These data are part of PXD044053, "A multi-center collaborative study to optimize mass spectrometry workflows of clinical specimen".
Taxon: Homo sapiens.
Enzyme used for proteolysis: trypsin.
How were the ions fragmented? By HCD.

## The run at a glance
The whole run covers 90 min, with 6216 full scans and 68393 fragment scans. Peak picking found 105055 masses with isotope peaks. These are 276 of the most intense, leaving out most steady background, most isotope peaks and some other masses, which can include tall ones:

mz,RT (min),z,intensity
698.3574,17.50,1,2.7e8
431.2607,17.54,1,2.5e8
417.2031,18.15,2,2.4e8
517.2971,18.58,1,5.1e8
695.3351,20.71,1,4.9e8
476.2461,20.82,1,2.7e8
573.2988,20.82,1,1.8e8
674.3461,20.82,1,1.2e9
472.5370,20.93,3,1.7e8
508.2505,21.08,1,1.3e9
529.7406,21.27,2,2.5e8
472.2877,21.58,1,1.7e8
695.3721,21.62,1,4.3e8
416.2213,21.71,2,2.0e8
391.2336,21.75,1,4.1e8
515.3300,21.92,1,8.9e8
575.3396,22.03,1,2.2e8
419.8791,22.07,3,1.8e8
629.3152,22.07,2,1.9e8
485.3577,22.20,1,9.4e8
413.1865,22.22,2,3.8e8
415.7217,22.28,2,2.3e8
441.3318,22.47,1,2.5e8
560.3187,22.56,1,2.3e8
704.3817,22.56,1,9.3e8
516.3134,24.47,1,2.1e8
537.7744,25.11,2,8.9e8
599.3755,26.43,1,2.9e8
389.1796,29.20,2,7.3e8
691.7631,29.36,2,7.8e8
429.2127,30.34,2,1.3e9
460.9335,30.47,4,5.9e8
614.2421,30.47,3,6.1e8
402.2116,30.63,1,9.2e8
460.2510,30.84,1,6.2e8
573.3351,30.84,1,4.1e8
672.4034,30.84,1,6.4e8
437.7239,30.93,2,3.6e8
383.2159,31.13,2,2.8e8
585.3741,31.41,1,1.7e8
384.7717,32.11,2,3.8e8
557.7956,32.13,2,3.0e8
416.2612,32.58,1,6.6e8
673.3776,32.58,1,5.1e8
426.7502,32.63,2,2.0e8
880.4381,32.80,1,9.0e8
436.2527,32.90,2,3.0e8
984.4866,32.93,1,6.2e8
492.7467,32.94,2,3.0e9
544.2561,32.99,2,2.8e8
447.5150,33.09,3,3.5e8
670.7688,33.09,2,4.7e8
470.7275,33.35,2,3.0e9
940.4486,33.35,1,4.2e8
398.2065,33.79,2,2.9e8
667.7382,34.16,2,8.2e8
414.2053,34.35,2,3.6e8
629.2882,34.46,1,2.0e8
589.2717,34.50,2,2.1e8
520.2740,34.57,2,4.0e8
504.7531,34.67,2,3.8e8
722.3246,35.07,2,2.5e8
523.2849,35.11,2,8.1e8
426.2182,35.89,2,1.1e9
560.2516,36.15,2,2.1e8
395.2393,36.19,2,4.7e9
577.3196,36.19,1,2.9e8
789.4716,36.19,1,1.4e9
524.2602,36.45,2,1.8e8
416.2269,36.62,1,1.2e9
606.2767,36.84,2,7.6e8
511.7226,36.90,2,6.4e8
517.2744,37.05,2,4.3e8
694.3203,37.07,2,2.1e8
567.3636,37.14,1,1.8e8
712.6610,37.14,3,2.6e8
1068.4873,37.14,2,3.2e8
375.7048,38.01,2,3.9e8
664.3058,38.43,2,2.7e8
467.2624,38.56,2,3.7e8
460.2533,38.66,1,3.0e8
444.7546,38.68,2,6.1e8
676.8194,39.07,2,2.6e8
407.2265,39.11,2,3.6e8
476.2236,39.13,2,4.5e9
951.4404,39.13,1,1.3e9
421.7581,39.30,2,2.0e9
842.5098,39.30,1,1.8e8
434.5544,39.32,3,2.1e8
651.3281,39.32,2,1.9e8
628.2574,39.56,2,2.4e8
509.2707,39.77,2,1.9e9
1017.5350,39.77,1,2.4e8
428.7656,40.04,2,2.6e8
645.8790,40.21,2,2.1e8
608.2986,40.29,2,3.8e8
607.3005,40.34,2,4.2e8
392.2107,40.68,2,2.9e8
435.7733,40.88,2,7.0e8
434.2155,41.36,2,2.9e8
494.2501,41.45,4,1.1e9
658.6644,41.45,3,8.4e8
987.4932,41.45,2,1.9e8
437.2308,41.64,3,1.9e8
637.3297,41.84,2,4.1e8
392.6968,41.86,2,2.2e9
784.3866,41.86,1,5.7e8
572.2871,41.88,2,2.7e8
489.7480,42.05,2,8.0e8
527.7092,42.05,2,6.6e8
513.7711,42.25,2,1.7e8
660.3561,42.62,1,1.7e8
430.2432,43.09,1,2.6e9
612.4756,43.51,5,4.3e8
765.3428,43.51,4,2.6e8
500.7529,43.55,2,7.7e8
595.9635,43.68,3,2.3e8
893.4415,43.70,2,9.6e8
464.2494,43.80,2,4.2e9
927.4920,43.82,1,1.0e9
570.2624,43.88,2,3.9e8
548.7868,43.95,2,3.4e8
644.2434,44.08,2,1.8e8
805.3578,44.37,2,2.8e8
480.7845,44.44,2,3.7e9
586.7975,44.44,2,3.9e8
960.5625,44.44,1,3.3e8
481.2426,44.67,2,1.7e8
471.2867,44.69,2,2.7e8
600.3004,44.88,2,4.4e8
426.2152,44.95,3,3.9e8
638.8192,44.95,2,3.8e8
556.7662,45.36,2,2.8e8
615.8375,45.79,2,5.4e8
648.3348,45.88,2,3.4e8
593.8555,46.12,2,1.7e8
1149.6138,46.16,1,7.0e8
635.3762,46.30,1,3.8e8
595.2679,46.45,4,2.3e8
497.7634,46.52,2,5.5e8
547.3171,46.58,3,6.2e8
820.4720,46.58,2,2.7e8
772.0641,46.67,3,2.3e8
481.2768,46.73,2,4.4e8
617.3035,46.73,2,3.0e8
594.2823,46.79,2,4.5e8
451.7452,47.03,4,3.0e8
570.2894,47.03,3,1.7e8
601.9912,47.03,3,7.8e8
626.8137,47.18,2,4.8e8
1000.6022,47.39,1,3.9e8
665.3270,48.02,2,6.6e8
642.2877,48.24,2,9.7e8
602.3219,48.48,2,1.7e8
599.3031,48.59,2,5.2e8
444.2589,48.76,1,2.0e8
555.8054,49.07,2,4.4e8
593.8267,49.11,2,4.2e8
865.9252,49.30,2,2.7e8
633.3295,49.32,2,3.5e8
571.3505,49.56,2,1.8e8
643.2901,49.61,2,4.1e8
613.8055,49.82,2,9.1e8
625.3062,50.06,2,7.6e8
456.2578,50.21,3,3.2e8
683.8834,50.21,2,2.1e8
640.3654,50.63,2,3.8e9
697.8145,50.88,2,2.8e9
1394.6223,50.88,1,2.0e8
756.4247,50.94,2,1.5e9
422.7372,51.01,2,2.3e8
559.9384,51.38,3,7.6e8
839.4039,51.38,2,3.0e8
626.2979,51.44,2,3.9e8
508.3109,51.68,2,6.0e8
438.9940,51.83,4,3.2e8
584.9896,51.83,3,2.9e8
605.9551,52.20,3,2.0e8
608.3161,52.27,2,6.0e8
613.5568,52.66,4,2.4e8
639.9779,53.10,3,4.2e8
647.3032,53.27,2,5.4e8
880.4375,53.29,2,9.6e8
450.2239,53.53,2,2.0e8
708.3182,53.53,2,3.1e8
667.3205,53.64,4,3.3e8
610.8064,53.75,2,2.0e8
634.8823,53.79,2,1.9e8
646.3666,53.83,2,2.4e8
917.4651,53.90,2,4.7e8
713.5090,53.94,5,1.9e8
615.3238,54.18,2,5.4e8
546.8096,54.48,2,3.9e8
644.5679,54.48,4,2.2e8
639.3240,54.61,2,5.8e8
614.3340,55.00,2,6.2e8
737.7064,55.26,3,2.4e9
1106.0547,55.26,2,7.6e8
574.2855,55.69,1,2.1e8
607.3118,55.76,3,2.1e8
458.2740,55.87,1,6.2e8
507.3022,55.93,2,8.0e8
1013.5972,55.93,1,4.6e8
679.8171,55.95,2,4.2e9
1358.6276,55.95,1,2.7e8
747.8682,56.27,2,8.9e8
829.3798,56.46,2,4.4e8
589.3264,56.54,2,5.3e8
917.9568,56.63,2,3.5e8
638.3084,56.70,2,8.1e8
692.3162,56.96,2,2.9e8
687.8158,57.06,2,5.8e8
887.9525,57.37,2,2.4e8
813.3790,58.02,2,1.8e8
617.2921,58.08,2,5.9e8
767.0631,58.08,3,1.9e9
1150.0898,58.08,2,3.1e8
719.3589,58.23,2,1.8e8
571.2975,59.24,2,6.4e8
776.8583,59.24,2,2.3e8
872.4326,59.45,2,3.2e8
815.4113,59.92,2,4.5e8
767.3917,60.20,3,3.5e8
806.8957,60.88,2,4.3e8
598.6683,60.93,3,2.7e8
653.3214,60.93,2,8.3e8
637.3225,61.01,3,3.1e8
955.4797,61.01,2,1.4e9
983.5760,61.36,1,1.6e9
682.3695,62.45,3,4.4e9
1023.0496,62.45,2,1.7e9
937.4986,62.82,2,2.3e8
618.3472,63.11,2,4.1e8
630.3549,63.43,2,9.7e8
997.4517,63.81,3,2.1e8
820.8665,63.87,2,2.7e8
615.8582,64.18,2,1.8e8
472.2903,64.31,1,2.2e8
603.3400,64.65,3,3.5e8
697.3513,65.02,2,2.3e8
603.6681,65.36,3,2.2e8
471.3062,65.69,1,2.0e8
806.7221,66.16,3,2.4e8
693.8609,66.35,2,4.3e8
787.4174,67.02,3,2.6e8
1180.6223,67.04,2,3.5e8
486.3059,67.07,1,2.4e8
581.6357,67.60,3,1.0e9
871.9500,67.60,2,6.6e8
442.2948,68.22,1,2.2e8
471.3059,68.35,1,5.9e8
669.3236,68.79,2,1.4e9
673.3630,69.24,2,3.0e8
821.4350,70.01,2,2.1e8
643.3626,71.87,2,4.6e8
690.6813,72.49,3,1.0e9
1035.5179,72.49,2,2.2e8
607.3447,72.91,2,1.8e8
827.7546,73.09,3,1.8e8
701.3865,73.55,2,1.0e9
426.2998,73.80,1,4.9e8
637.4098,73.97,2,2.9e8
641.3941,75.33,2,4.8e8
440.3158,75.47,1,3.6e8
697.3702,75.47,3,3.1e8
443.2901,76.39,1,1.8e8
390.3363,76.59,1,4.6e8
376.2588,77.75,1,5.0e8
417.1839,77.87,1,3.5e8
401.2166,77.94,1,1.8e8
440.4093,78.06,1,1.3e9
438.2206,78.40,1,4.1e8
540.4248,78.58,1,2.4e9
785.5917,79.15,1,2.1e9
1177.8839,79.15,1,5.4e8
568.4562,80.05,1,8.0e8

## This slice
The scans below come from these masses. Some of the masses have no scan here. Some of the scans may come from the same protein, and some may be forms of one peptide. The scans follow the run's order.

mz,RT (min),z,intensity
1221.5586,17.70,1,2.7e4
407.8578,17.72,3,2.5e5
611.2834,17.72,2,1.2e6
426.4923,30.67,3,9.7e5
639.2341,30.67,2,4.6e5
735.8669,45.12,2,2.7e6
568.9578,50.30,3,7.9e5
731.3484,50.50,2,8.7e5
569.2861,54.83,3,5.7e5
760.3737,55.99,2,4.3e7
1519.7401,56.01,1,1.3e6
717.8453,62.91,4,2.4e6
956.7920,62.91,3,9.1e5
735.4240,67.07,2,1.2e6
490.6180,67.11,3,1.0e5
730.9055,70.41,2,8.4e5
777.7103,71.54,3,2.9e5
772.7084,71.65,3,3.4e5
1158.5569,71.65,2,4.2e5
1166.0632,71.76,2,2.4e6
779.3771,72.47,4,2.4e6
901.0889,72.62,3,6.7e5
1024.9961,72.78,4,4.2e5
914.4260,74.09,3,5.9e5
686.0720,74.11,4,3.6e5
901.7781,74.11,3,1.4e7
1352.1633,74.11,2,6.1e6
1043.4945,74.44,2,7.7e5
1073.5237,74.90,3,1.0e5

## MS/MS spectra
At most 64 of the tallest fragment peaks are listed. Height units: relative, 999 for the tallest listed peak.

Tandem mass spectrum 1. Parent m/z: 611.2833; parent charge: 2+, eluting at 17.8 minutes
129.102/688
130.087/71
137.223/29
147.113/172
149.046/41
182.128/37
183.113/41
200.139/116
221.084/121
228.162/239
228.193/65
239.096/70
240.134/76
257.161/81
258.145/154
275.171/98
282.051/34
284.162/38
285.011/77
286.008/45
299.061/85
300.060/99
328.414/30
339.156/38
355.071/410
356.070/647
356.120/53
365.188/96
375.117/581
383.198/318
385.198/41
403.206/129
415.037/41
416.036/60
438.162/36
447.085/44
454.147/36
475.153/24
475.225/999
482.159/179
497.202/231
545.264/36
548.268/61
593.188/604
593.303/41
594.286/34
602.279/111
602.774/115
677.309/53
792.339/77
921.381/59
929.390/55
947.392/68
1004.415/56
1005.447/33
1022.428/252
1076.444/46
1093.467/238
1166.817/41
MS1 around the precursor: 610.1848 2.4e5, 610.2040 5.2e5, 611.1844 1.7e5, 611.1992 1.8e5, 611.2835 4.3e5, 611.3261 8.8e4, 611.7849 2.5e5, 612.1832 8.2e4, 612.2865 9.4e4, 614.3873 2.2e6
Peak annotations: y_1-H2O = 129.102 | y_1-NH3 = 130.087 | y_1 = 147.113 | b_2-H2O = 182.128 | b_2-NH3 = 183.113 | b_2 = 200.139 | y_2-H2O = 257.161 | y_2-NH3 = 258.145 | y_2 = 275.171 | b_3-NH3 = 284.162 | y_6 2+ = 339.156 | b_5 = 545.264 | y_5 = 548.268 | parent-H2O 2+ = 602.279 | parent-NH3 2+ = 602.774 | y_6 = 677.309 | y_7 = 792.339 | y_8 = 921.381 | b_9-H2O = 929.390 | b_9 = 947.392 | y_9-H2O = 1004.415 | y_9 = 1022.428 | y_10-NH3 = 1076.444 | y_10 = 1093.467
Hits:
* KATEDEGSEQK (confidence 0.99)

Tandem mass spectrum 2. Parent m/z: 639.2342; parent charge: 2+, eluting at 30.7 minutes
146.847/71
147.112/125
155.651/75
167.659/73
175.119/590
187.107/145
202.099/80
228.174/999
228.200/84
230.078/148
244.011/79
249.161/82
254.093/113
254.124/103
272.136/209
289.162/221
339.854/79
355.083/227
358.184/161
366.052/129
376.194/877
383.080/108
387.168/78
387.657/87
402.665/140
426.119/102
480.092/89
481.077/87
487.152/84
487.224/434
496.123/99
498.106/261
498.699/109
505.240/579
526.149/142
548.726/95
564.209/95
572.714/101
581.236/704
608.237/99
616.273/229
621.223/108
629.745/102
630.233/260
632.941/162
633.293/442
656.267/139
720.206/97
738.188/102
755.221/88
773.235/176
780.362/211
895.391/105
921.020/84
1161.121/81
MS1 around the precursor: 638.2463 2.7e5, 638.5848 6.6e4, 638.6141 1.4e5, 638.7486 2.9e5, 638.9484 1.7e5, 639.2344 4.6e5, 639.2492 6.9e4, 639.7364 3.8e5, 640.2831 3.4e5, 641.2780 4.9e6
Peak annotations: y_1 = 175.119 | b_2 = 230.078 | y_2-NH3 = 272.136 | y_2 = 289.162 | a_3 = 355.083 | y_3-H2O = 358.184 | b_3-NH3 = 366.052 | y_3 = 376.194 | b_3 = 383.080 | b_4-H2O = 480.092 | b_4-NH3 = 481.077 | y_4-H2O = 487.224 | b_4 = 498.106 | y_4 = 505.240 | y_9-H2O 2+ = 572.714 | y_5-NH3 = 616.273 | parent-H2O 2+ = 630.233 | y_5 = 633.293 | b_6-H2O = 755.221 | b_6 = 773.235 | y_6 = 780.362 | y_7 = 895.391
Hits:
* DNEDFQESNR with an aluminium ion in place of three protons (+23.958 Da); the site is not settled (confidence 0.90)

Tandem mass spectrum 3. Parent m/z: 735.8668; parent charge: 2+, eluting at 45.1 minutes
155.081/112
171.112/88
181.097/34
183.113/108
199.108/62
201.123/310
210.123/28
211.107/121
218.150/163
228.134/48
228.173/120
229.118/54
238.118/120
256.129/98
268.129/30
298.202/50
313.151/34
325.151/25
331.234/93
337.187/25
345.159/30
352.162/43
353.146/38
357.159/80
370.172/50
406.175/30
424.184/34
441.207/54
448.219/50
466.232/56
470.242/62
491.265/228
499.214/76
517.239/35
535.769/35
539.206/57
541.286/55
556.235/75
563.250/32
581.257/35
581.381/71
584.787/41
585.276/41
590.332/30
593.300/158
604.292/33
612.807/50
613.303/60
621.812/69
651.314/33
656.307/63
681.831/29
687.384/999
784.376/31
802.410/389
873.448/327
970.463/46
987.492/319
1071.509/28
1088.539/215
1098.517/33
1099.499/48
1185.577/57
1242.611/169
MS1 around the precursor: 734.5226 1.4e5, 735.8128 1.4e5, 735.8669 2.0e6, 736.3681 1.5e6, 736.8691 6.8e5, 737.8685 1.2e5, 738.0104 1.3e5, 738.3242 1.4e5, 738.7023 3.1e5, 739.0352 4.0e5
Peak annotations: internal GP = 155.081 | internal PT-CO = 171.112 | internal PT-H2O = 181.097 | internal PT = 199.108 | a_2 = 201.123 | b_2-H2O = 211.107 | y_2 = 218.150 | b_2 = 229.118 | internal GPT-H2O = 238.118 | internal GPT = 256.129 | b_3-H2O = 268.129 | internal PTN = 313.151 | y_3 = 331.234 | internal C(cam)LA = 345.159 | internal PVC(cam) = 357.159 | internal GPTN = 370.172 | b_5-H2O = 466.232 | internal PVC(cam)L = 470.242 | y_4 = 491.265 | internal PTNAD = 499.214 | y_10-H2O 2+ = 535.769 | b_6-NH3 = 581.257 | y_11-NH3 2+ = 584.787 | y_5 = 590.332 | y_11 2+ = 593.300 | y_12-H2O 2+ = 612.807 | y_12-NH3 2+ = 613.303 | y_12 2+ = 621.812 | b_7-H2O = 651.314 | y_6 = 687.384 | y_7 = 802.410 | y_8 = 873.448 | y_9-NH3 = 970.463 | y_9 = 987.492 | y_10-NH3 = 1071.509 | y_10 = 1088.539 | y_12 = 1242.611
Hits:
* EVGPTNADPVC(cam)LAK (confidence 0.99)

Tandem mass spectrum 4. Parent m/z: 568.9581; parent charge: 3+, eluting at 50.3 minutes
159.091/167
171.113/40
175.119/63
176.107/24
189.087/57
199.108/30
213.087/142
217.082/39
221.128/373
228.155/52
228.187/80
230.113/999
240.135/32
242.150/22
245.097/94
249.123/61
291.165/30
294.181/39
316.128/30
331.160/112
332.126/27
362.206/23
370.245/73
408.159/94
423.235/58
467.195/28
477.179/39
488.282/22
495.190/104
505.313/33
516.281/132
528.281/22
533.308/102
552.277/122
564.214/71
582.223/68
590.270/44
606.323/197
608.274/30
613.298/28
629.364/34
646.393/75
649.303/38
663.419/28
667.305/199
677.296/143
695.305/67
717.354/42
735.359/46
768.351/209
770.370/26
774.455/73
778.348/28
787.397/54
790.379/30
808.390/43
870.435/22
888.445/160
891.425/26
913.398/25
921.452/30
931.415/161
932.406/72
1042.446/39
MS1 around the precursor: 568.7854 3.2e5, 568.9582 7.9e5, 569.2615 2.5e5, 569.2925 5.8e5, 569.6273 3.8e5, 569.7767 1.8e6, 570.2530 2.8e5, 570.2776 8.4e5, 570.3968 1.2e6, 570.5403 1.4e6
Peak annotations: y_1 = 175.119 | b_2-NH3 = 240.135 | b_3 = 370.245 | y_3 = 423.235 | a_4 = 505.313 | b_4-NH3 = 516.281 | b_4 = 533.308 | y_4 = 552.277 | b_5-NH3 = 629.364 | b_5 = 646.393 | y_5 = 667.305 | y_6 = 768.351 | b_6 = 774.455 | y_7-H2O = 913.398 | y_7 = 931.415 | y_8-NH3 = 1042.446
Hits:
* K(cam)ALYLQYTDETFR (confidence 0.50)
* (cam)-KALYLQYTDETFR (confidence 0.25)
* something else (confidence 0.25)

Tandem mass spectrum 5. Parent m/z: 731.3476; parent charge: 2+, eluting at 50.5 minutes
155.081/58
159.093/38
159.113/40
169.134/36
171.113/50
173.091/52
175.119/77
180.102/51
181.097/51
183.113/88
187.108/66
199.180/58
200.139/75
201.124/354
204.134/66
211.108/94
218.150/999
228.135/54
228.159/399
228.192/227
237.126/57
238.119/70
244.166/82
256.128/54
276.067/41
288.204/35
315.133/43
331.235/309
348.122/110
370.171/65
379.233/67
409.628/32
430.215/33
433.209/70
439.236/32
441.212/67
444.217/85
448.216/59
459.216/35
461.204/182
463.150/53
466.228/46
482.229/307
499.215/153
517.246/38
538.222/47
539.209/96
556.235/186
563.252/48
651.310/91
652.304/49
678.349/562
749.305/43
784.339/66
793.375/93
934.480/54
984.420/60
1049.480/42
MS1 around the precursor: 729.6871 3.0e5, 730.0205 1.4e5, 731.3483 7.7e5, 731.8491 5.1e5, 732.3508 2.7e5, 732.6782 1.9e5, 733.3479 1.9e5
Peak annotations: internal GP = 155.081 | y_2-H2O = 200.139 | a_2 = 201.124 | b_2-H2O = 211.108 | y_2 = 218.150 | internal GPT-H2O = 238.119 | internal GPT = 256.128 | y_3 = 331.235 | internal PVC(triox) = 348.122 | internal GPTN = 370.171 | internal PVC(triox)L = 461.204 | internal DPVC(triox) = 463.150 | b_5-H2O = 466.228 | y_4 = 482.229 | internal PTNAD = 499.215 | b_7-H2O = 651.310 | y_6 = 678.349 | b_8 = 784.339 | y_7 = 793.375
Hits:
* EVGPTNADPVC(triox)LAK (confidence 0.40)
* something else (confidence 0.60)

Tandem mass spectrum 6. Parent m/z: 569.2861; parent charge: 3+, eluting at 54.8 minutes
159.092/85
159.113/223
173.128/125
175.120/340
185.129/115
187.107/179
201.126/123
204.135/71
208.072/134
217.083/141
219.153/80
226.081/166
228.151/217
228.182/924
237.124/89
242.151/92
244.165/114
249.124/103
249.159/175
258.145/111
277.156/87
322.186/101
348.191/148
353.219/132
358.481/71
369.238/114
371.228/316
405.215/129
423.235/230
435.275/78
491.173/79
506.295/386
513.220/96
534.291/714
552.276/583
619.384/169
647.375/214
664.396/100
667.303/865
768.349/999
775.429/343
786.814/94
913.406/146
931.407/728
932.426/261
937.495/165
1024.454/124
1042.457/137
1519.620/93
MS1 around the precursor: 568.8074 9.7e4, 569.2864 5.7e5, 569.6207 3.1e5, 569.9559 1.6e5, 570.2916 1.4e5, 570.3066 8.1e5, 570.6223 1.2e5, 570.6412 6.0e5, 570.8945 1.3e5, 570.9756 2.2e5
Peak annotations: a_1 = 159.113 | y_1 = 175.120 | internal AL = 185.129 | internal TD = 217.083 | internal LQ = 242.151 | internal TF = 249.124 | internal LY-CO = 249.159 | b_2 = 258.145 | internal LY = 277.156 | y_2 = 322.186 | internal ALY = 348.191 | b_3-H2O = 353.219 | b_3 = 371.228 | internal YLQ = 405.215 | y_3 = 423.235 | a_4 = 506.295 | b_4 = 534.291 | y_4 = 552.276 | a_5 = 619.384 | b_5 = 647.375 | y_5 = 667.303 | y_6 = 768.349 | b_6 = 775.429 | y_7-H2O = 913.406 | y_7 = 931.407 | y_8-NH3 = 1042.457
Hits:
* K(cm)ALYLQYTDETFR (confidence 0.75)
* something else (confidence 0.25)

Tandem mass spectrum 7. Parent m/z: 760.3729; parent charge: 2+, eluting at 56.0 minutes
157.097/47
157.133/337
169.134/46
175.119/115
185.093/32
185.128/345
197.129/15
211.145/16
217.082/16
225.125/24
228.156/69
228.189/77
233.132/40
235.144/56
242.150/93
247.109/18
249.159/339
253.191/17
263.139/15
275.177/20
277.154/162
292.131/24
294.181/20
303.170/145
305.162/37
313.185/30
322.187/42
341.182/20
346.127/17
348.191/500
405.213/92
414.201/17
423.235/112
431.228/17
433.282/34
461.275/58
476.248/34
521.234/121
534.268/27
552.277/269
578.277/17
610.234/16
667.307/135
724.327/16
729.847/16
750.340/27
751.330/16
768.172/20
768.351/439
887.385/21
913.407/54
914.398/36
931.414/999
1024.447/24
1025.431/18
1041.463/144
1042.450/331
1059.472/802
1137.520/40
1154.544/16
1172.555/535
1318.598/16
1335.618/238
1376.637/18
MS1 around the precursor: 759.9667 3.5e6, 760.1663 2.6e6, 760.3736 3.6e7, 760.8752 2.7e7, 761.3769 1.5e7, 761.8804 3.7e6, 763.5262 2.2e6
Peak annotations: a_2 = 157.133 | y_1 = 175.119 | b_2 = 185.128 | internal TD = 217.082 | internal LQ = 242.150 | internal LY-CO = 249.159 | internal LY = 277.154 | internal QY = 292.131 | y_2-NH3 = 305.162 | y_2 = 322.187 | internal TDE = 346.127 | b_3 = 348.191 | internal YLQ = 405.213 | y_3 = 423.235 | a_4 = 433.282 | b_4 = 461.275 | y_8-H2O 2+ = 521.234 | y_4-H2O = 534.268 | y_4 = 552.277 | y_5 = 667.307 | y_6-H2O = 750.340 | y_6-NH3 = 751.330 | y_6 = 768.351 | y_7-H2O = 913.407 | y_7 = 931.414 | y_8-H2O = 1041.463 | y_8-NH3 = 1042.450 | y_8 = 1059.472 | y_9-H2O = 1154.544 | y_9 = 1172.555 | y_10-NH3 = 1318.598 | y_10 = 1335.618
Hits:
* ALYLQYTDETFR (confidence 0.99)

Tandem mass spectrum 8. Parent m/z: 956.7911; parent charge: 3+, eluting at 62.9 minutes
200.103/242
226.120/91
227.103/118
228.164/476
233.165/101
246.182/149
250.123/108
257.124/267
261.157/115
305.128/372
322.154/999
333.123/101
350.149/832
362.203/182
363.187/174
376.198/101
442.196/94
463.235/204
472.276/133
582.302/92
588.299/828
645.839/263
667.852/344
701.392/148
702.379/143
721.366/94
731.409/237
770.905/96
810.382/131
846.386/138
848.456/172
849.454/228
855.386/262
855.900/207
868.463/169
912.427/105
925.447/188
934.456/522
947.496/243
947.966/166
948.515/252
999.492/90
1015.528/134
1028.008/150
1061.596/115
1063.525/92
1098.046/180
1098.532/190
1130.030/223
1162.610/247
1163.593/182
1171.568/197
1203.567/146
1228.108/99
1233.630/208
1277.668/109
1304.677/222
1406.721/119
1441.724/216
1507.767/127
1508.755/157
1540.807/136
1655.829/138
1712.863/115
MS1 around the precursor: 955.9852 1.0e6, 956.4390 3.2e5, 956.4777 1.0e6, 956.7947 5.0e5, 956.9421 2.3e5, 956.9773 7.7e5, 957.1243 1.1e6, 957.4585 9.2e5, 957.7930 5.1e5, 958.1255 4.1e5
Peak annotations: y_2 = 261.157 | a_2 = 322.154 | b_2 = 350.149 | y_3 = 362.203 | b_3 = 463.235 | y_13 2+ = 721.366 | y_7 = 731.409 | y_14 2+ = 770.905 | y_8 = 868.463 | y_18 2+ = 999.492 | y_9 = 1015.528 | y_19 2+ = 1028.008 | y_21 2+ = 1130.030 | y_10 = 1162.610 | y_22-CH4SO 2+ = 1171.568 | y_22 2+ = 1203.567 | y_11 = 1233.630 | y_12 = 1304.677 | y_13 = 1441.724 | y_14 = 1540.807 | y_15 = 1655.829
Hits:
* WYLFGM(ox)GNEVDVHAAFFHGQALTNK (confidence 0.99)
Another precursor seems to contribute: AQGFTEDTIVFLPQTDK, 2+, precursor 955.48. Ions: b_2 = 200.103 | b_3 = 257.124 | y_3 = 363.187 | y_5 = 588.299 | y_7 = 848.456

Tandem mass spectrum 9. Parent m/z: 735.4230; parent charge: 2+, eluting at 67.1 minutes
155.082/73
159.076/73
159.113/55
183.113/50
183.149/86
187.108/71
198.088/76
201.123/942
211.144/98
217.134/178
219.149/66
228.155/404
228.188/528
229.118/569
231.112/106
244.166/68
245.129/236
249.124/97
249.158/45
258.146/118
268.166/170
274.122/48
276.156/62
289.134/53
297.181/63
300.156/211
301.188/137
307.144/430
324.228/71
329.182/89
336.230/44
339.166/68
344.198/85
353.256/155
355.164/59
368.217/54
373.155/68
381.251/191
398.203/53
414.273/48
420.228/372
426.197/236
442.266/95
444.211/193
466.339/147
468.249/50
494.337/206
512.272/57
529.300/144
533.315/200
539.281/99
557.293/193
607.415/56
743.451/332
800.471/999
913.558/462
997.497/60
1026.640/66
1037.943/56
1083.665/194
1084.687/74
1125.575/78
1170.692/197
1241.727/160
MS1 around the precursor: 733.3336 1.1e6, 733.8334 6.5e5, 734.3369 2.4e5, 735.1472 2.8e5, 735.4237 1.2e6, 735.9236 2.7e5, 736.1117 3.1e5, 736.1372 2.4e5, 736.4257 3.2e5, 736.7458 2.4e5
Peak annotations: internal GP = 155.082 | internal AS = 159.076 | internal PL-CO = 183.149 | a_2 = 201.123 | internal PL = 211.144 | b_2 = 229.118 | internal SGL = 258.146 | internal IGP = 268.166 | internal IC(cam) = 274.122 | y_2-H2O = 289.134 | b_3 = 300.156 | y_2 = 307.144 | internal PLI = 324.228 | internal IASG = 329.182 | internal LIGP = 381.251 | y_3 = 420.228 | b_5-H2O = 426.197 | b_5 = 444.211 | a_6 = 529.300 | y_4 = 533.315 | b_6-H2O = 539.281 | b_6 = 557.293 | y_6 = 743.451 | y_7 = 800.471 | y_8 = 913.558 | y_9 = 1026.640 | y_10 = 1083.665 | y_11 = 1170.692 | y_12 = 1241.727
Hits:
* DIASGLIGPLIIC(cam)K (confidence 0.99)

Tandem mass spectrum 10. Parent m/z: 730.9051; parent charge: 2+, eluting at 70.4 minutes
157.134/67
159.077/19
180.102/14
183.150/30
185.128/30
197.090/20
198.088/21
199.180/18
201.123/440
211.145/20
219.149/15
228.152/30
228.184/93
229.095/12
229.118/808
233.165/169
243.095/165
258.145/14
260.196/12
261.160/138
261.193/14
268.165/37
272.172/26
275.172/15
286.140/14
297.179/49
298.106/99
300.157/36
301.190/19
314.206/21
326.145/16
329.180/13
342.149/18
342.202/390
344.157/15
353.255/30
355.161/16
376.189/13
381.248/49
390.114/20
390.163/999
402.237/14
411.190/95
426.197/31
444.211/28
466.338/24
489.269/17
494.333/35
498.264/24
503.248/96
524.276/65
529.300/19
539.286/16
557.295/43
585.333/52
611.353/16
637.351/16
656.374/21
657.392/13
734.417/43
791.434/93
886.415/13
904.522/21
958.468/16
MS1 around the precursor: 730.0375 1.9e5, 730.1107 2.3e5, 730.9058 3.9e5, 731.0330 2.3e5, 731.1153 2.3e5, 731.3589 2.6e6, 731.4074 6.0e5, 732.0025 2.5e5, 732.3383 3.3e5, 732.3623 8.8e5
Peak annotations: none made
Hits: unassigned

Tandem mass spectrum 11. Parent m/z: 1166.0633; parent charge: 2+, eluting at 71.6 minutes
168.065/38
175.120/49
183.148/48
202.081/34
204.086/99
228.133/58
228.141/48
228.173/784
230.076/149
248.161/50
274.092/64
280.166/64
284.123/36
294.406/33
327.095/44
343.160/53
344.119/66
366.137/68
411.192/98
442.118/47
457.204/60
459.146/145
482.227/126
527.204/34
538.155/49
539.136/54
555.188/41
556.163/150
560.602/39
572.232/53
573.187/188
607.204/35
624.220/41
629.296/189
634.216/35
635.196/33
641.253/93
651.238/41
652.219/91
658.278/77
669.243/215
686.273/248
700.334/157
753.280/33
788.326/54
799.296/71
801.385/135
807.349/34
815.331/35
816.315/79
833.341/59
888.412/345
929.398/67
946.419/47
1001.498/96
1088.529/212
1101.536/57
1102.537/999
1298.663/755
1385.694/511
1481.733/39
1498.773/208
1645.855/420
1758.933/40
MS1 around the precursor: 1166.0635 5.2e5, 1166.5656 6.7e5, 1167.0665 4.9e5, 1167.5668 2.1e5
Peak annotations: a_2 = 202.081 | internal NI = 228.133 | b_2 = 230.076 | y_2 = 248.161 | b_3-NH3 = 327.095 | internal DNI = 343.160 | b_3 = 344.119 | y_3 = 411.192 | b_4-NH3 = 442.118 | internal NDNI = 457.204 | b_4 = 459.146 | y_4 = 482.227 | b_5-NH3 = 556.163 | b_5 = 573.187 | y_5 = 629.296 | a_6 = 658.278 | b_6-NH3 = 669.243 | b_6 = 686.273 | y_6 = 700.334 | y_7 = 801.385 | b_7-H2O = 815.331 | b_7-NH3 = 816.315 | b_7 = 833.341 | y_8 = 888.412 | b_8-NH3 = 929.398 | b_8 = 946.419 | y_9 = 1001.498 | y_10 = 1088.529 | y_12 = 1298.663 | y_13 = 1385.694 | y_14 = 1498.773 | y_15 = 1645.855 | y_16 = 1758.933
Hits:
* NDNDNIFLSPLSISTAFAM(diox)TK (confidence 0.90)

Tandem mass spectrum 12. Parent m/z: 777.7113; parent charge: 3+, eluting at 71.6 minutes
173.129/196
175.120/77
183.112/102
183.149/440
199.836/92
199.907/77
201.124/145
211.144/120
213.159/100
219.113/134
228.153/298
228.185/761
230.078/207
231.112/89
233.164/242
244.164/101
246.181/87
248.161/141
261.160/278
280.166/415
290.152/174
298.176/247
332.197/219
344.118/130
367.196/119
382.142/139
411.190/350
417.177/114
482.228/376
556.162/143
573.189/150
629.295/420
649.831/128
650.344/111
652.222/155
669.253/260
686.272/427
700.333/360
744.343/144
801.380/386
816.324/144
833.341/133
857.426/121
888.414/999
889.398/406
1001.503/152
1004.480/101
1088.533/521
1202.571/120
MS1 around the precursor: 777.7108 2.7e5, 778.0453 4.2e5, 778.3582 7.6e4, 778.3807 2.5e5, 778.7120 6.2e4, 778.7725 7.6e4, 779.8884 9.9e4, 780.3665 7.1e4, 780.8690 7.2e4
The same neutral mass as scan 11, at another charge and at about the same time. Shared peaks include that scan's y_3, y_4, y_5, y_6, y_7, y_8, y_9 and y_10.
Peak annotations: internal LS-CO = 173.129 | internal LS-H2O = 183.112 | internal PL-CO = 183.149 | internal LS = 201.124 | internal PL = 211.144 | internal AF = 219.113 | b_2 = 230.078 | internal IF-CO = 233.164 | y_2 = 248.161 | internal IF = 261.160 | internal LSP-H2O = 280.166 | internal AFA = 290.152 | internal LSP = 298.176 | b_3 = 344.118 | internal FAM(diox) = 382.142 | y_3 = 411.190 | y_4 = 482.228 | b_5-NH3 = 556.162 | b_5 = 573.189 | y_5 = 629.295 | y_12 2+ = 649.831 | b_6-NH3 = 669.253 | b_6 = 686.272 | y_6 = 700.333 | y_7 = 801.380 | b_7-NH3 = 816.324 | b_7 = 833.341 | y_8 = 888.414 | y_9 = 1001.503 | y_10 = 1088.533
Hits:
* NDNDNIFLSPLSISTAFAM(diox)TK (confidence 0.90)

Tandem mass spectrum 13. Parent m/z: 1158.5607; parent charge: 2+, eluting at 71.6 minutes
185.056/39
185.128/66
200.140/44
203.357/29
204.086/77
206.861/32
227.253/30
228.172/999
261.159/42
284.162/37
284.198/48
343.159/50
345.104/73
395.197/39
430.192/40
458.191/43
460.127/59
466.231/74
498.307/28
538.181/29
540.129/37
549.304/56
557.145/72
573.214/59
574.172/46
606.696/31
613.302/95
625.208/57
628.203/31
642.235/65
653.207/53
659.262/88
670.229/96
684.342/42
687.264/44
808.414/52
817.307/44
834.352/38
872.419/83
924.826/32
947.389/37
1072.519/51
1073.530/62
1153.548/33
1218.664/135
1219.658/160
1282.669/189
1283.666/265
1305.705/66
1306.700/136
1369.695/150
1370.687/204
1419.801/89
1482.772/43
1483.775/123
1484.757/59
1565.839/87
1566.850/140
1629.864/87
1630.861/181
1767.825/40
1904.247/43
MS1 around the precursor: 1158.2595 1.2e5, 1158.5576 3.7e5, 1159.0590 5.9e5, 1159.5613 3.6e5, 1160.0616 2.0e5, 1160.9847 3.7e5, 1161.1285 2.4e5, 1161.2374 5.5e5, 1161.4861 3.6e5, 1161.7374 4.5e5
Peak annotations: internal DNI = 343.159 | b_3 = 345.104 | y_3 = 395.197 | internal N(deam)DNI = 458.191 | b_4 = 460.127 | y_4 = 466.231 | y_5-CH4SO = 549.304 | b_5-NH3 = 557.145 | b_5 = 574.172 | y_5 = 613.302 | a_6 = 659.262 | b_6-NH3 = 670.229 | y_6 = 684.342 | b_6 = 687.264 | y_8-CH4SO = 808.414 | b_7-NH3 = 817.307 | y_8 = 872.419 | y_10 = 1072.519 | y_10 iso1 = 1073.530 | y_12-CH4SO = 1218.664 | y_12-CH4SO iso1 = 1219.658 | y_12 = 1282.669 | y_12 iso1 = 1283.666 | y_13-CH4SO = 1305.705 | y_13 = 1369.695 | y_13 iso1 = 1370.687 | y_14 = 1482.772 | y_15 = 1629.864
Hits:
* NDN(deam)DNIFLSPLSISTAFAM(ox)TK (confidence 0.80)
* N(deam)DNDNIFLSPLSISTAFAM(ox)TK (confidence 0.20)

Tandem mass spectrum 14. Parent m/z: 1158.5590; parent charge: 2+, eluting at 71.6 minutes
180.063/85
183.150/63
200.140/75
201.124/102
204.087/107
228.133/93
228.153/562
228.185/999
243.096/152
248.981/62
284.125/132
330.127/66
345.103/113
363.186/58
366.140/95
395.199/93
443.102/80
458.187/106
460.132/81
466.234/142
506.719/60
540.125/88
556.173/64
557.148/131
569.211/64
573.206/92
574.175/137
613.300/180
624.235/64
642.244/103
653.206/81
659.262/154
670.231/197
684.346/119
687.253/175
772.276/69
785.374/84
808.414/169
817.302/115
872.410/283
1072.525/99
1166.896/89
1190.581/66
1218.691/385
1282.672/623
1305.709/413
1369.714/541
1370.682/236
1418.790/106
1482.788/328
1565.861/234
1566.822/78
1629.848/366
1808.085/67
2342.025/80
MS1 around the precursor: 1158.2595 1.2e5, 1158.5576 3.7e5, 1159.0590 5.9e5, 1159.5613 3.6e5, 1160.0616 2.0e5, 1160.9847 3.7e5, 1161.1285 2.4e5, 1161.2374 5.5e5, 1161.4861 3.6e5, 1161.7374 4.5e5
Peak annotations: internal NI-CO = 200.140 | internal LS = 201.124 | internal NI = 228.133 | b_3 = 345.103 | y_3 = 395.199 | b_4-NH3 = 443.102 | internal N(deam)DNI = 458.187 | b_4 = 460.132 | y_4 = 466.234 | b_5-H2O = 556.173 | b_5-NH3 = 557.148 | b_5 = 574.175 | y_5 = 613.300 | a_6 = 659.262 | b_6-NH3 = 670.231 | y_6 = 684.346 | b_6 = 687.253 | y_7 = 785.374 | b_7-NH3 = 817.302 | y_8 = 872.410 | y_10 = 1072.525 | y_12 = 1282.672 | y_13-CH4SO = 1305.709 | y_13 = 1369.714 | y_14-CH4SO = 1418.790 | y_14 = 1482.788 | y_15-CH4SO = 1565.861 | y_15 = 1629.848
Hits:
* NDN(deam)DNIFLSPLSISTAFAM(ox)TK (confidence 0.70)
* N(deam)DNDNIFLSPLSISTAFAM(ox)TK (confidence 0.25)

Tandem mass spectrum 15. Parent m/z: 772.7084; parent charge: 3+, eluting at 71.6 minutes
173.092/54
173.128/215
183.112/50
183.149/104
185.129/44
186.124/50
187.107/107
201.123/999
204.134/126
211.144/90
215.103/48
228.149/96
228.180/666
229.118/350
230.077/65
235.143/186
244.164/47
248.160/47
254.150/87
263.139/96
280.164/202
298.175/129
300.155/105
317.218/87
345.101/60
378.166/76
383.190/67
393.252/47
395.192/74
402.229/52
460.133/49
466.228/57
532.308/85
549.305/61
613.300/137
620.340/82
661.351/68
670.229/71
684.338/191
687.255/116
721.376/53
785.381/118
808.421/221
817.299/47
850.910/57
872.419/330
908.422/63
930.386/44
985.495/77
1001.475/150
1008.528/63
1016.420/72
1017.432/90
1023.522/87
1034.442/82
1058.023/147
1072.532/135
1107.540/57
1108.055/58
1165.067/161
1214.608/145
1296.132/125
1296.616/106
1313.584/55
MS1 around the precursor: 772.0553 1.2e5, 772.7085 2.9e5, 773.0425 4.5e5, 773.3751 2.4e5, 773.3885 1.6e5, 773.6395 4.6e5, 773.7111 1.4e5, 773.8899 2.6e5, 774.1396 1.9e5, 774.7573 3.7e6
Peak annotations: b_2 = 230.077 | y_2 = 248.160 | internal LSP-H2O = 280.164 | internal LSP = 298.175 | b_3 = 345.101 | y_3-NH3 = 378.166 | y_3 = 395.192 | b_4 = 460.133 | y_4 = 466.228 | y_5-CH4SO = 549.305 | y_5 = 613.300 | y_6-CH4SO = 620.340 | b_6-NH3 = 670.229 | y_6 = 684.338 | b_6 = 687.255 | y_7 = 785.381 | y_8-CH4SO = 808.421 | b_7-NH3 = 817.299 | y_8 = 872.419 | b_8-NH3 = 930.386 | y_9 = 985.495 | y_10-CH4SO = 1008.528 | b_9-H2O = 1016.420 | b_9-NH3 = 1017.432 | b_9 = 1034.442 | y_10 = 1072.532 | b_12-H2O = 1313.584
Hits:
* NDN(deam)DNIFLSPLSISTAFAM(ox)TK (confidence 0.90)

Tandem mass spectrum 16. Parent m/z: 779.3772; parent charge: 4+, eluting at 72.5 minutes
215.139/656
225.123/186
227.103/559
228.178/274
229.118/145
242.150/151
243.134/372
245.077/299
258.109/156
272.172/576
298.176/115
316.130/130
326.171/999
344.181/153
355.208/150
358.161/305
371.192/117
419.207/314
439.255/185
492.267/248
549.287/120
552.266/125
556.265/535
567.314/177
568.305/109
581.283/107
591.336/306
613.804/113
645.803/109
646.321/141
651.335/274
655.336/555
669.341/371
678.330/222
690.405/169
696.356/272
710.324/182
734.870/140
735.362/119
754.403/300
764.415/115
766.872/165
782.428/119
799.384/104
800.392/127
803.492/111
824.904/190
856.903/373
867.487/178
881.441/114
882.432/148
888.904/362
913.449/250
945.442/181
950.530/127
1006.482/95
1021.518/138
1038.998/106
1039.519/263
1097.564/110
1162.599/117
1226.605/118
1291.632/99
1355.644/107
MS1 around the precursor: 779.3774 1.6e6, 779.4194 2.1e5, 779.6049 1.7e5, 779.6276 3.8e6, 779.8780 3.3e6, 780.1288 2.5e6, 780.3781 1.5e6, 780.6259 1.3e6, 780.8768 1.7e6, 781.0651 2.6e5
Peak annotations: a_2 = 215.139 | b_2-H2O = 225.123 | internal PE = 227.103 | internal EV = 229.118 | internal LQ = 242.150 | b_2 = 243.134 | internal DE = 245.077 | internal QE = 258.109 | y_2 = 272.172 | internal EW = 316.130 | b_3-H2O = 326.171 | b_3 = 344.181 | y_3-CH4SO = 355.208 | internal LDE = 358.161 | internal LQE = 371.192 | y_3 = 419.207 | internal PEVL = 439.255 | y_4-CH4SO = 492.267 | y_9-CH4SO 2+ = 549.287 | b_5-H2O = 552.266 | y_4 = 556.265 | internal PEVLQ = 567.314 | y_9 2+ = 581.283 | y_5-CH4SO = 591.336 | y_10-CH4SO 2+ = 613.804 | y_10 2+ = 645.803 | b_6-H2O = 651.335 | y_5 = 655.336 | b_6 = 669.341 | y_11-CH4SO 2+ = 678.330 | y_6-CH4SO = 690.405 | internal PEVLQE = 696.356 | y_11 2+ = 710.324 | y_12-CH4SO 2+ = 734.870 | y_6 = 754.403 | b_7-H2O = 764.415 | y_12 2+ = 766.872 | b_7 = 782.428 | y_7-CH4SO = 803.492 | y_14-CH4SO 2+ = 856.903 | y_7 = 867.487 | y_14 2+ = 888.904 | y_15-CH4SO 2+ = 913.449 | y_15 2+ = 945.442 | b_9-H2O = 1021.518 | y_9-CH4SO = 1097.564 | y_10-CH4SO = 1226.605 | y_11-CH4SO = 1355.644
Hits:
* ELTPEVLQEWLDELEEMM(diox)LVVHM(ox)PR (confidence 0.50)
* ELTPEVLQEWLDELEEM(diox)MLVVHM(ox)PR (confidence 0.40)

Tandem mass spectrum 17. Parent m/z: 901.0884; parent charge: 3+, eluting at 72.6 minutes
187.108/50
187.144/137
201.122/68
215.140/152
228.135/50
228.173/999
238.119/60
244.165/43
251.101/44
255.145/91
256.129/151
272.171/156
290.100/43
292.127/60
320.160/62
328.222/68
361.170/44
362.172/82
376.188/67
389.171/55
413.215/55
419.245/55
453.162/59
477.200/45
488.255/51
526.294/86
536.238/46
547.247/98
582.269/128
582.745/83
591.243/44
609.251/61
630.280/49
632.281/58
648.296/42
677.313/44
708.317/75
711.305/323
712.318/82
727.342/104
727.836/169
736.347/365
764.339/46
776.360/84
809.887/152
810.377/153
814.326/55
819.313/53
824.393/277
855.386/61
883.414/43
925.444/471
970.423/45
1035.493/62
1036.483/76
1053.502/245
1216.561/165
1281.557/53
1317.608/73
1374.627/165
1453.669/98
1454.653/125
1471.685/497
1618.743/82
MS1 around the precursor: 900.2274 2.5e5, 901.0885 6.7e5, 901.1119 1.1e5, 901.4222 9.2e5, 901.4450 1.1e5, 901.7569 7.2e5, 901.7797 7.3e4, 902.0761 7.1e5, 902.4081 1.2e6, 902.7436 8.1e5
Peak annotations: internal TL-CO = 187.144 | internal TL = 215.140 | internal PGT-H2O = 238.119 | internal YS = 251.101 | y_2-NH3 = 255.145 | internal PGT = 256.129 | y_2 = 272.171 | internal SSD = 290.100 | internal YQ = 292.127 | b_3 = 320.160 | internal DVF = 362.172 | internal FDI = 376.188 | y_3 = 419.245 | internal YSSD = 453.162 | internal DVFD = 477.200 | internal PGTYQ = 547.247 | y_4 = 582.269 | b_6-H2O = 591.243 | b_6 = 609.251 | internal PGTYQT = 648.296 | b_7 = 708.317 | y_5 = 711.305 | y_12-H2O 2+ = 727.342 | y_12-NH3 2+ = 727.836 | y_12 2+ = 736.347 | y_13 2+ = 809.887 | y_6 = 824.393 | b_8 = 855.386 | y_7 = 925.444 | b_9 = 970.423 | y_8-H2O = 1035.493 | y_8-NH3 = 1036.483 | y_8 = 1053.502 | y_9 = 1216.561 | y_10 = 1317.608 | y_11 = 1374.627 | y_12-H2O = 1453.669 | y_12-NH3 = 1454.653 | y_12 = 1471.685 | y_13 = 1618.743
Hits:
* GVYSSDVFDIFPGTYQTLEM(diox)FPR (confidence 0.90)

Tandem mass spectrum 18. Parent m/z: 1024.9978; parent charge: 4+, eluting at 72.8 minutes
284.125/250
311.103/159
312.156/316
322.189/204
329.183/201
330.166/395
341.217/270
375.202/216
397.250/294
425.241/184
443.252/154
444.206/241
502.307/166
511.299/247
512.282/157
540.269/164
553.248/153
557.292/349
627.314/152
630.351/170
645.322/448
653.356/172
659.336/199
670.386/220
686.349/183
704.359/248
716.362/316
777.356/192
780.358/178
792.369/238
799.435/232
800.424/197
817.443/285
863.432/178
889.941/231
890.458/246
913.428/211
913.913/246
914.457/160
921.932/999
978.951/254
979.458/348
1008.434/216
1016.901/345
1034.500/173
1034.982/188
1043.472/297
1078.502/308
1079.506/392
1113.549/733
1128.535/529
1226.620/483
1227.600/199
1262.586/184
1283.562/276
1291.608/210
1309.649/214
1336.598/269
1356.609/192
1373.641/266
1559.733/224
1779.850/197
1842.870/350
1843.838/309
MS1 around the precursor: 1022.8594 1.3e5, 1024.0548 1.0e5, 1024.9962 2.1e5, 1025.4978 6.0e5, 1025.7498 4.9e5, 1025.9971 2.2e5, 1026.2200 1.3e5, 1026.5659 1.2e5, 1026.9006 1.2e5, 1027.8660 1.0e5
Peak annotations: internal PGE = 284.125 | internal YM(ox) = 311.103 | b_3-H2O = 312.156 | internal TIN = 329.183 | b_3 = 330.166 | internal INL = 341.217 | internal NLF = 375.202 | y_3 = 397.250 | b_4-H2O = 425.241 | b_4 = 443.252 | internal DTIN = 444.206 | y_4 = 511.299 | b_5-NH3 = 540.269 | b_5 = 557.292 | internal PATLFD = 645.322 | b_6-NH3 = 653.356 | b_6 = 670.386 | b_7-H2O = 799.435 | b_7-NH3 = 800.424 | b_7 = 817.443 | y_15-NH3 2+ = 913.428 | y_15 2+ = 921.932 | y_16 2+ = 978.951 | y_16 2+ iso1 = 979.458 | y_18 2+ = 1078.502 | y_9 = 1113.549 | y_10 = 1226.620 | y_11 = 1373.641 | y_12 = 1559.733 | b_16 = 1842.870
Hits:
* IDTINLFPATLFDAYM(ox)VAQNPGEWM(ox)LSC(cam)QNLNHLK (confidence 0.90)

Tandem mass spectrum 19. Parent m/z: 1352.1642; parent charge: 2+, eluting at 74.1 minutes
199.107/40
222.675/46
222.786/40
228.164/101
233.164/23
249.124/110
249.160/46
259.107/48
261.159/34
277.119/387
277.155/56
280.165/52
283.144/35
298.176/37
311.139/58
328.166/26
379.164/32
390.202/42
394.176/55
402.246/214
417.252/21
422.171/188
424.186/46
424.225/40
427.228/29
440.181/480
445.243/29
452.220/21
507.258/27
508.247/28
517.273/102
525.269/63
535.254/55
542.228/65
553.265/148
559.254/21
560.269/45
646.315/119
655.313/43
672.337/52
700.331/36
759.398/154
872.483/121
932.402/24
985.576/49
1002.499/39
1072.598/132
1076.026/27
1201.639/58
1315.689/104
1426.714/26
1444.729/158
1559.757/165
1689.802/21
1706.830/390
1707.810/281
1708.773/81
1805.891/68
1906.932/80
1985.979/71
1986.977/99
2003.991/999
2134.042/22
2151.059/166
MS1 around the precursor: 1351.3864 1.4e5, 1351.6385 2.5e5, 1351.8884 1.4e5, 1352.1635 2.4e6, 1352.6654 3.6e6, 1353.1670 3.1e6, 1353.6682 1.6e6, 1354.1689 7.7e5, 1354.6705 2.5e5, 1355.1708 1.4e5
Peak annotations: internal PT = 199.107 | internal LF-CO = 233.164 | a_2 = 249.124 | internal YL-CO = 249.160 | b_2-H2O = 259.107 | internal LF = 261.159 | b_2 = 277.119 | internal YL = 277.155 | internal PTV-H2O = 280.165 | internal FY-CO = 283.144 | internal PTV = 298.176 | internal FY = 311.139 | y_3 = 402.246 | b_3-H2O = 422.171 | internal FYL = 424.225 | b_3 = 440.181 | internal FPTV = 445.243 | y_4 = 517.273 | a_4 = 525.269 | b_4-H2O = 535.254 | b_4 = 553.265 | internal PTVFD = 560.269 | y_5 = 646.315 | a_5 = 672.337 | b_5 = 700.331 | y_6 = 759.398 | y_7 = 872.483 | y_8 = 985.576 | y_17 2+ = 1002.499 | y_9 = 1072.598 | y_18 2+ = 1076.026 | y_10 = 1201.639 | y_11 = 1315.689 | y_12-H2O = 1426.714 | y_12 = 1444.729 | y_13 = 1559.757 | y_14-NH3 = 1689.802 | y_14 = 1706.830 | y_15 = 1805.891 | y_16 = 1906.932 | y_17-H2O = 1985.979 | y_17-NH3 = 1986.977 | y_17 = 2003.991 | y_18-NH3 = 2134.042 | y_18 = 2151.059
Hits:
* EFYLFPTVFDENESLLLEDNIR (confidence 0.99)

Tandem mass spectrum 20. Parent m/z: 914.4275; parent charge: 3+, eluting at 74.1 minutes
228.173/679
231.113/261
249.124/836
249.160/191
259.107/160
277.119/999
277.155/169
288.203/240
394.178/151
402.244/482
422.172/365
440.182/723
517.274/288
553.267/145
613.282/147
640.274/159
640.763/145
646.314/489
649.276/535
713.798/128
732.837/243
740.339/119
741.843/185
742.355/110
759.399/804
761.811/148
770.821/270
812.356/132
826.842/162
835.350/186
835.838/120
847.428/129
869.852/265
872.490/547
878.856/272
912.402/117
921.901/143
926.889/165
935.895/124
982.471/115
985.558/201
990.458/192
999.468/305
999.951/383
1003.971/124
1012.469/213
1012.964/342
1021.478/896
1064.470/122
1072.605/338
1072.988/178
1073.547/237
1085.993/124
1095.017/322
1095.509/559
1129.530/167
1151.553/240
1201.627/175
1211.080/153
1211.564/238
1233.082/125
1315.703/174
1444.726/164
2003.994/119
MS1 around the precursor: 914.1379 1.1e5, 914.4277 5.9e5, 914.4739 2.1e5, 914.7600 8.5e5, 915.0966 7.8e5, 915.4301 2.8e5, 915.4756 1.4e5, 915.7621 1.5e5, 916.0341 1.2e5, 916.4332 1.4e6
Compared with scan 19, the neutral mass is about 37.95 Da heavier. The peaks in common include scan 19's y_5, y_6, y_7, y_8, y_9, y_10, y_11 and y_12. Moved by the same mass, divided by the ion's charge: that scan's y_17 2+ to 1021.478, y_18 2+ to 1095.017.
Peak annotations: a_2 = 249.124 | internal YL-CO = 249.160 | b_2-H2O = 259.107 | b_2 = 277.119 | internal YL = 277.155 | y_2 = 288.203 | y_3 = 402.244 | b_3-H2O = 422.172 | b_3 = 440.182 | y_4 = 517.274 | b_4 = 553.267 | y_5 = 646.314 | y_6 = 759.399 | y_7 = 872.490 | y_8 = 985.558 | y_17-H2O 2+ = 1012.469 | y_17-NH3 2+ = 1012.964 | y_17 2+ = 1021.478 | y_9 = 1072.605 | y_18-H2O 2+ = 1085.993 | y_18 2+ = 1095.017 | y_19 2+ = 1151.553 | y_10 = 1201.627 | y_20 2+ = 1233.082 | y_11 = 1315.703 | y_12 = 1444.726
Hits:
* EFYLFPTVFDENESLLLEDNIR with a calcium ion in place of two protons (+37.947 Da); the site is not settled (confidence 0.90)

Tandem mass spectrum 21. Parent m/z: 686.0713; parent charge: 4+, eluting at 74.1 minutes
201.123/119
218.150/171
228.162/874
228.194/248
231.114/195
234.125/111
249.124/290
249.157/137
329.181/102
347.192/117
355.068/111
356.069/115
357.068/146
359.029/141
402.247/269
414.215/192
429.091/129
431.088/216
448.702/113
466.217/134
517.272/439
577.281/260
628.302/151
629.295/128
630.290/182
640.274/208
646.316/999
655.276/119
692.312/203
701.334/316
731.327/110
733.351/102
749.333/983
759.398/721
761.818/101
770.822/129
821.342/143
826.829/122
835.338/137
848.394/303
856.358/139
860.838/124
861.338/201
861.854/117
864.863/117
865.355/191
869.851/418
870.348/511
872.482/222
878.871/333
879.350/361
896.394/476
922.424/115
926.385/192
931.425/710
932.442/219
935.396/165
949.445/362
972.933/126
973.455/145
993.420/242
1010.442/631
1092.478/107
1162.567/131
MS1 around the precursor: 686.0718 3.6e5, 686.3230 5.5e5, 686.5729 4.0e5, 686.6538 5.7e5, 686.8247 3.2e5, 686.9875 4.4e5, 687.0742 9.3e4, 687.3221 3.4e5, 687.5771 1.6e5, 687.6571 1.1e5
Peak annotations: a_2 = 249.124 | y_3 = 402.247 | y_4 = 517.272 | y_5-H2O = 628.302 | y_5-NH3 = 629.295 | y_5 = 646.316 | y_6 = 759.398 | y_7 = 872.482 | y_15 2+ = 922.424 | y_16 2+ = 972.933
Hits:
* EFYLFPTVFDENESLLLEDNIR with a calcium ion in place of two protons (+37.947 Da); the site is not settled (confidence 0.40)
* something else (confidence 0.60)

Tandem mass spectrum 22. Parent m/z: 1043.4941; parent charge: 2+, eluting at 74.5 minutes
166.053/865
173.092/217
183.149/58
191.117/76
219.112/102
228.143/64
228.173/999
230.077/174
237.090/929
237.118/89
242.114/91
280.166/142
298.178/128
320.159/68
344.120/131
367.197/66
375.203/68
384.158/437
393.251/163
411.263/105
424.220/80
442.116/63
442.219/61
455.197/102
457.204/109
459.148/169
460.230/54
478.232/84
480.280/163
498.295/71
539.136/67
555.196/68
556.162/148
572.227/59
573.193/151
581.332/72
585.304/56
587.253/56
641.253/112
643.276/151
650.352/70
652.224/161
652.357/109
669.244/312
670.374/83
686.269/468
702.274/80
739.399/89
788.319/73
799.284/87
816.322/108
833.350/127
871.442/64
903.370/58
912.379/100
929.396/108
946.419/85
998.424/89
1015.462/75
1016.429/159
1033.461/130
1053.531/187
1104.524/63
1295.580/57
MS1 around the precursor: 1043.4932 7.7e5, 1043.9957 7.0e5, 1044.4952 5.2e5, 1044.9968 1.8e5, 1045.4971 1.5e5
Against scan 11, this peptide measures about 245.14 Da lighter. Shared peaks include that scan's b_2, b_3, b_4, b_5, b_6, b_7 and b_8. Shifted by that mass: that scan's y_3 to 166.053 (y_1 here), y_4 to 237.090 (y_2 here), y_5 to 384.158 (y_3 here), y_6 to 455.197 (y_4 here), y_8 to 643.276 (y_6 here).
Peak annotations: y_1 = 166.053 | y_2-CH4SO = 173.092 | internal AF-CO = 191.117 | internal AF = 219.112 | b_2 = 230.077 | y_2 = 237.090 | internal LSP-H2O = 280.166 | internal LSP = 298.178 | y_3-CH4SO = 320.159 | b_3 = 344.120 | internal NIF = 375.203 | y_3 = 384.158 | internal LSPL = 411.263 | b_4-NH3 = 442.116 | y_4 = 455.197 | internal NDNI = 457.204 | b_4 = 459.148 | internal PLSIS = 498.295 | b_5-NH3 = 556.162 | b_5 = 573.193 | y_6 = 643.276 | b_6-NH3 = 669.244 | b_6 = 686.269 | b_7-NH3 = 816.322 | b_7 = 833.350 | b_8-NH3 = 929.396 | b_8 = 946.419 | b_9-H2O = 1015.462 | b_9-NH3 = 1016.429 | b_9 = 1033.461 | y_10 = 1053.531
Hits:
* NDNDNIFLSPLSISTAFAM(ox) (confidence 0.99)

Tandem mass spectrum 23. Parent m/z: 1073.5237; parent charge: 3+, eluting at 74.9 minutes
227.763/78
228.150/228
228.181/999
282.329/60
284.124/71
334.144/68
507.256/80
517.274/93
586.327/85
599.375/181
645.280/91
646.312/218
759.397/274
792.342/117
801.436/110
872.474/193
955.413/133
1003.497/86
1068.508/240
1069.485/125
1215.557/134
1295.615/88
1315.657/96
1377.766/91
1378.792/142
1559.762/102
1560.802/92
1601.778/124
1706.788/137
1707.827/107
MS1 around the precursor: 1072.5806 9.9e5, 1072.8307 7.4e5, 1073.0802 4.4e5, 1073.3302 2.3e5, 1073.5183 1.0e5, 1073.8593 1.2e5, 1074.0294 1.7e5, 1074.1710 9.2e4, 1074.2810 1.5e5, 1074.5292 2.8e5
Peak annotations: y_4 = 517.274 | b_5 = 645.280 | y_5 = 646.312 | y_6 = 759.397 | b_6 = 792.342 | y_7 = 872.474 | b_7 = 955.413 | b_8 = 1068.508 | b_9 = 1215.557 | y_13 = 1559.762
Hits:
* DVDK(cm)EFYLFPTVFDENESLLLEDNIR (confidence 0.35)
* something else (confidence 0.65)

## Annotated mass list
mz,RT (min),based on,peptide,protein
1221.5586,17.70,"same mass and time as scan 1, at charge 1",KATEDEGSEQK,SERPINC1
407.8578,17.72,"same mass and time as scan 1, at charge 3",KATEDEGSEQK,SERPINC1
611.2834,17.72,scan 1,KATEDEGSEQK,SERPINC1
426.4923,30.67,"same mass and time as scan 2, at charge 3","DNEDFQESNR and an aluminium ion in place of three protons (+23.958 Da), position not fixed by the fragments",CP
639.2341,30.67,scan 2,DNEDFQESNR with an aluminium ion in place of three protons (+23.958 Da); the site is not settled,CP
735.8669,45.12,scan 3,EVGPTNADPVC(cam)LAK,CP
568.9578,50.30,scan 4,K(cam)ALYLQYTDETFR (uncertain),"CP, if the peptide is right"
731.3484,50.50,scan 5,EVGPTNADPVC(triox)LAK (only a guess),"CP, if the peptide is right"
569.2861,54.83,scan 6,K(cm)ALYLQYTDETFR (uncertain),"CP, if the peptide is right"
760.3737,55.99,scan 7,ALYLQYTDETFR,CP
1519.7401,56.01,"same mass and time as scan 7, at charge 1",ALYLQYTDETFR,CP
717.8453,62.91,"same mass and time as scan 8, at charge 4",WYLFGM(ox)GNEVDVHAAFFHGQALTNK,CP
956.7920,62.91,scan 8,WYLFGM(ox)GNEVDVHAAFFHGQALTNK,CP
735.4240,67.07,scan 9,DIASGLIGPLIIC(cam)K,CP
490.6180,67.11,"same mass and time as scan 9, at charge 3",DIASGLIGPLIIC(cam)K,CP
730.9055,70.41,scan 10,unassigned,-
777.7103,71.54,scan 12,NDNDNIFLSPLSISTAFAM(diox)TK,SERPINC1
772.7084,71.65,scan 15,NDN(deam)DNIFLSPLSISTAFAM(ox)TK,SERPINC1
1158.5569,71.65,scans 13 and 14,NDN(deam)DNIFLSPLSISTAFAM(ox)TK (site uncertain),SERPINC1
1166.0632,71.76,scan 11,NDNDNIFLSPLSISTAFAM(diox)TK,SERPINC1
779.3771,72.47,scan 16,ELTPEVLQEWLDELEEMM(diox)LVVHM(ox)PR (site uncertain),SERPINC1
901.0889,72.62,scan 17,GVYSSDVFDIFPGTYQTLEM(diox)FPR,CP
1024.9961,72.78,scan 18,IDTINLFPATLFDAYM(ox)VAQNPGEWM(ox)LSC(cam)QNLNHLK,CP
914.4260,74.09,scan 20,EFYLFPTVFDENESLLLEDNIR with a calcium ion in place of two protons (+37.947 Da) (unlocalised),CP
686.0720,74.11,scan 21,"EFYLFPTVFDENESLLLEDNIR plus a calcium ion in place of two protons (+37.947 Da), site not determined (only a guess)","CP, if the peptide is right"
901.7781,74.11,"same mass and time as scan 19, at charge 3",EFYLFPTVFDENESLLLEDNIR,CP
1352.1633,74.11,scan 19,EFYLFPTVFDENESLLLEDNIR,CP
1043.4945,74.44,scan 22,NDNDNIFLSPLSISTAFAM(ox),SERPINC1
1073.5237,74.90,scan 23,DVDK(cm)EFYLFPTVFDENESLLLEDNIR (only a guess),"CP, if the peptide is right"

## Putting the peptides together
- Scans 1, 11, 12, 13, 14, 15, 16 and 22: 4 peptides of Antithrombin-III (SERPINC1, P01008). These scans cover residues 61-71, 103-123 and 330-354 of its 464 residues.
- Scans 2, 3, 7, 8, 9, 17, 18, 19 and 20: 8 peptides of Ceruloplasmin (CP, P00450). These scans cover residues 70-81, 188-201, 249-258, 283-307, 311-345, 524-537, 577-598 and 1009-1031 of its 1065 residues. Scans 4, 5, 6, 21 and 23 may belong here too.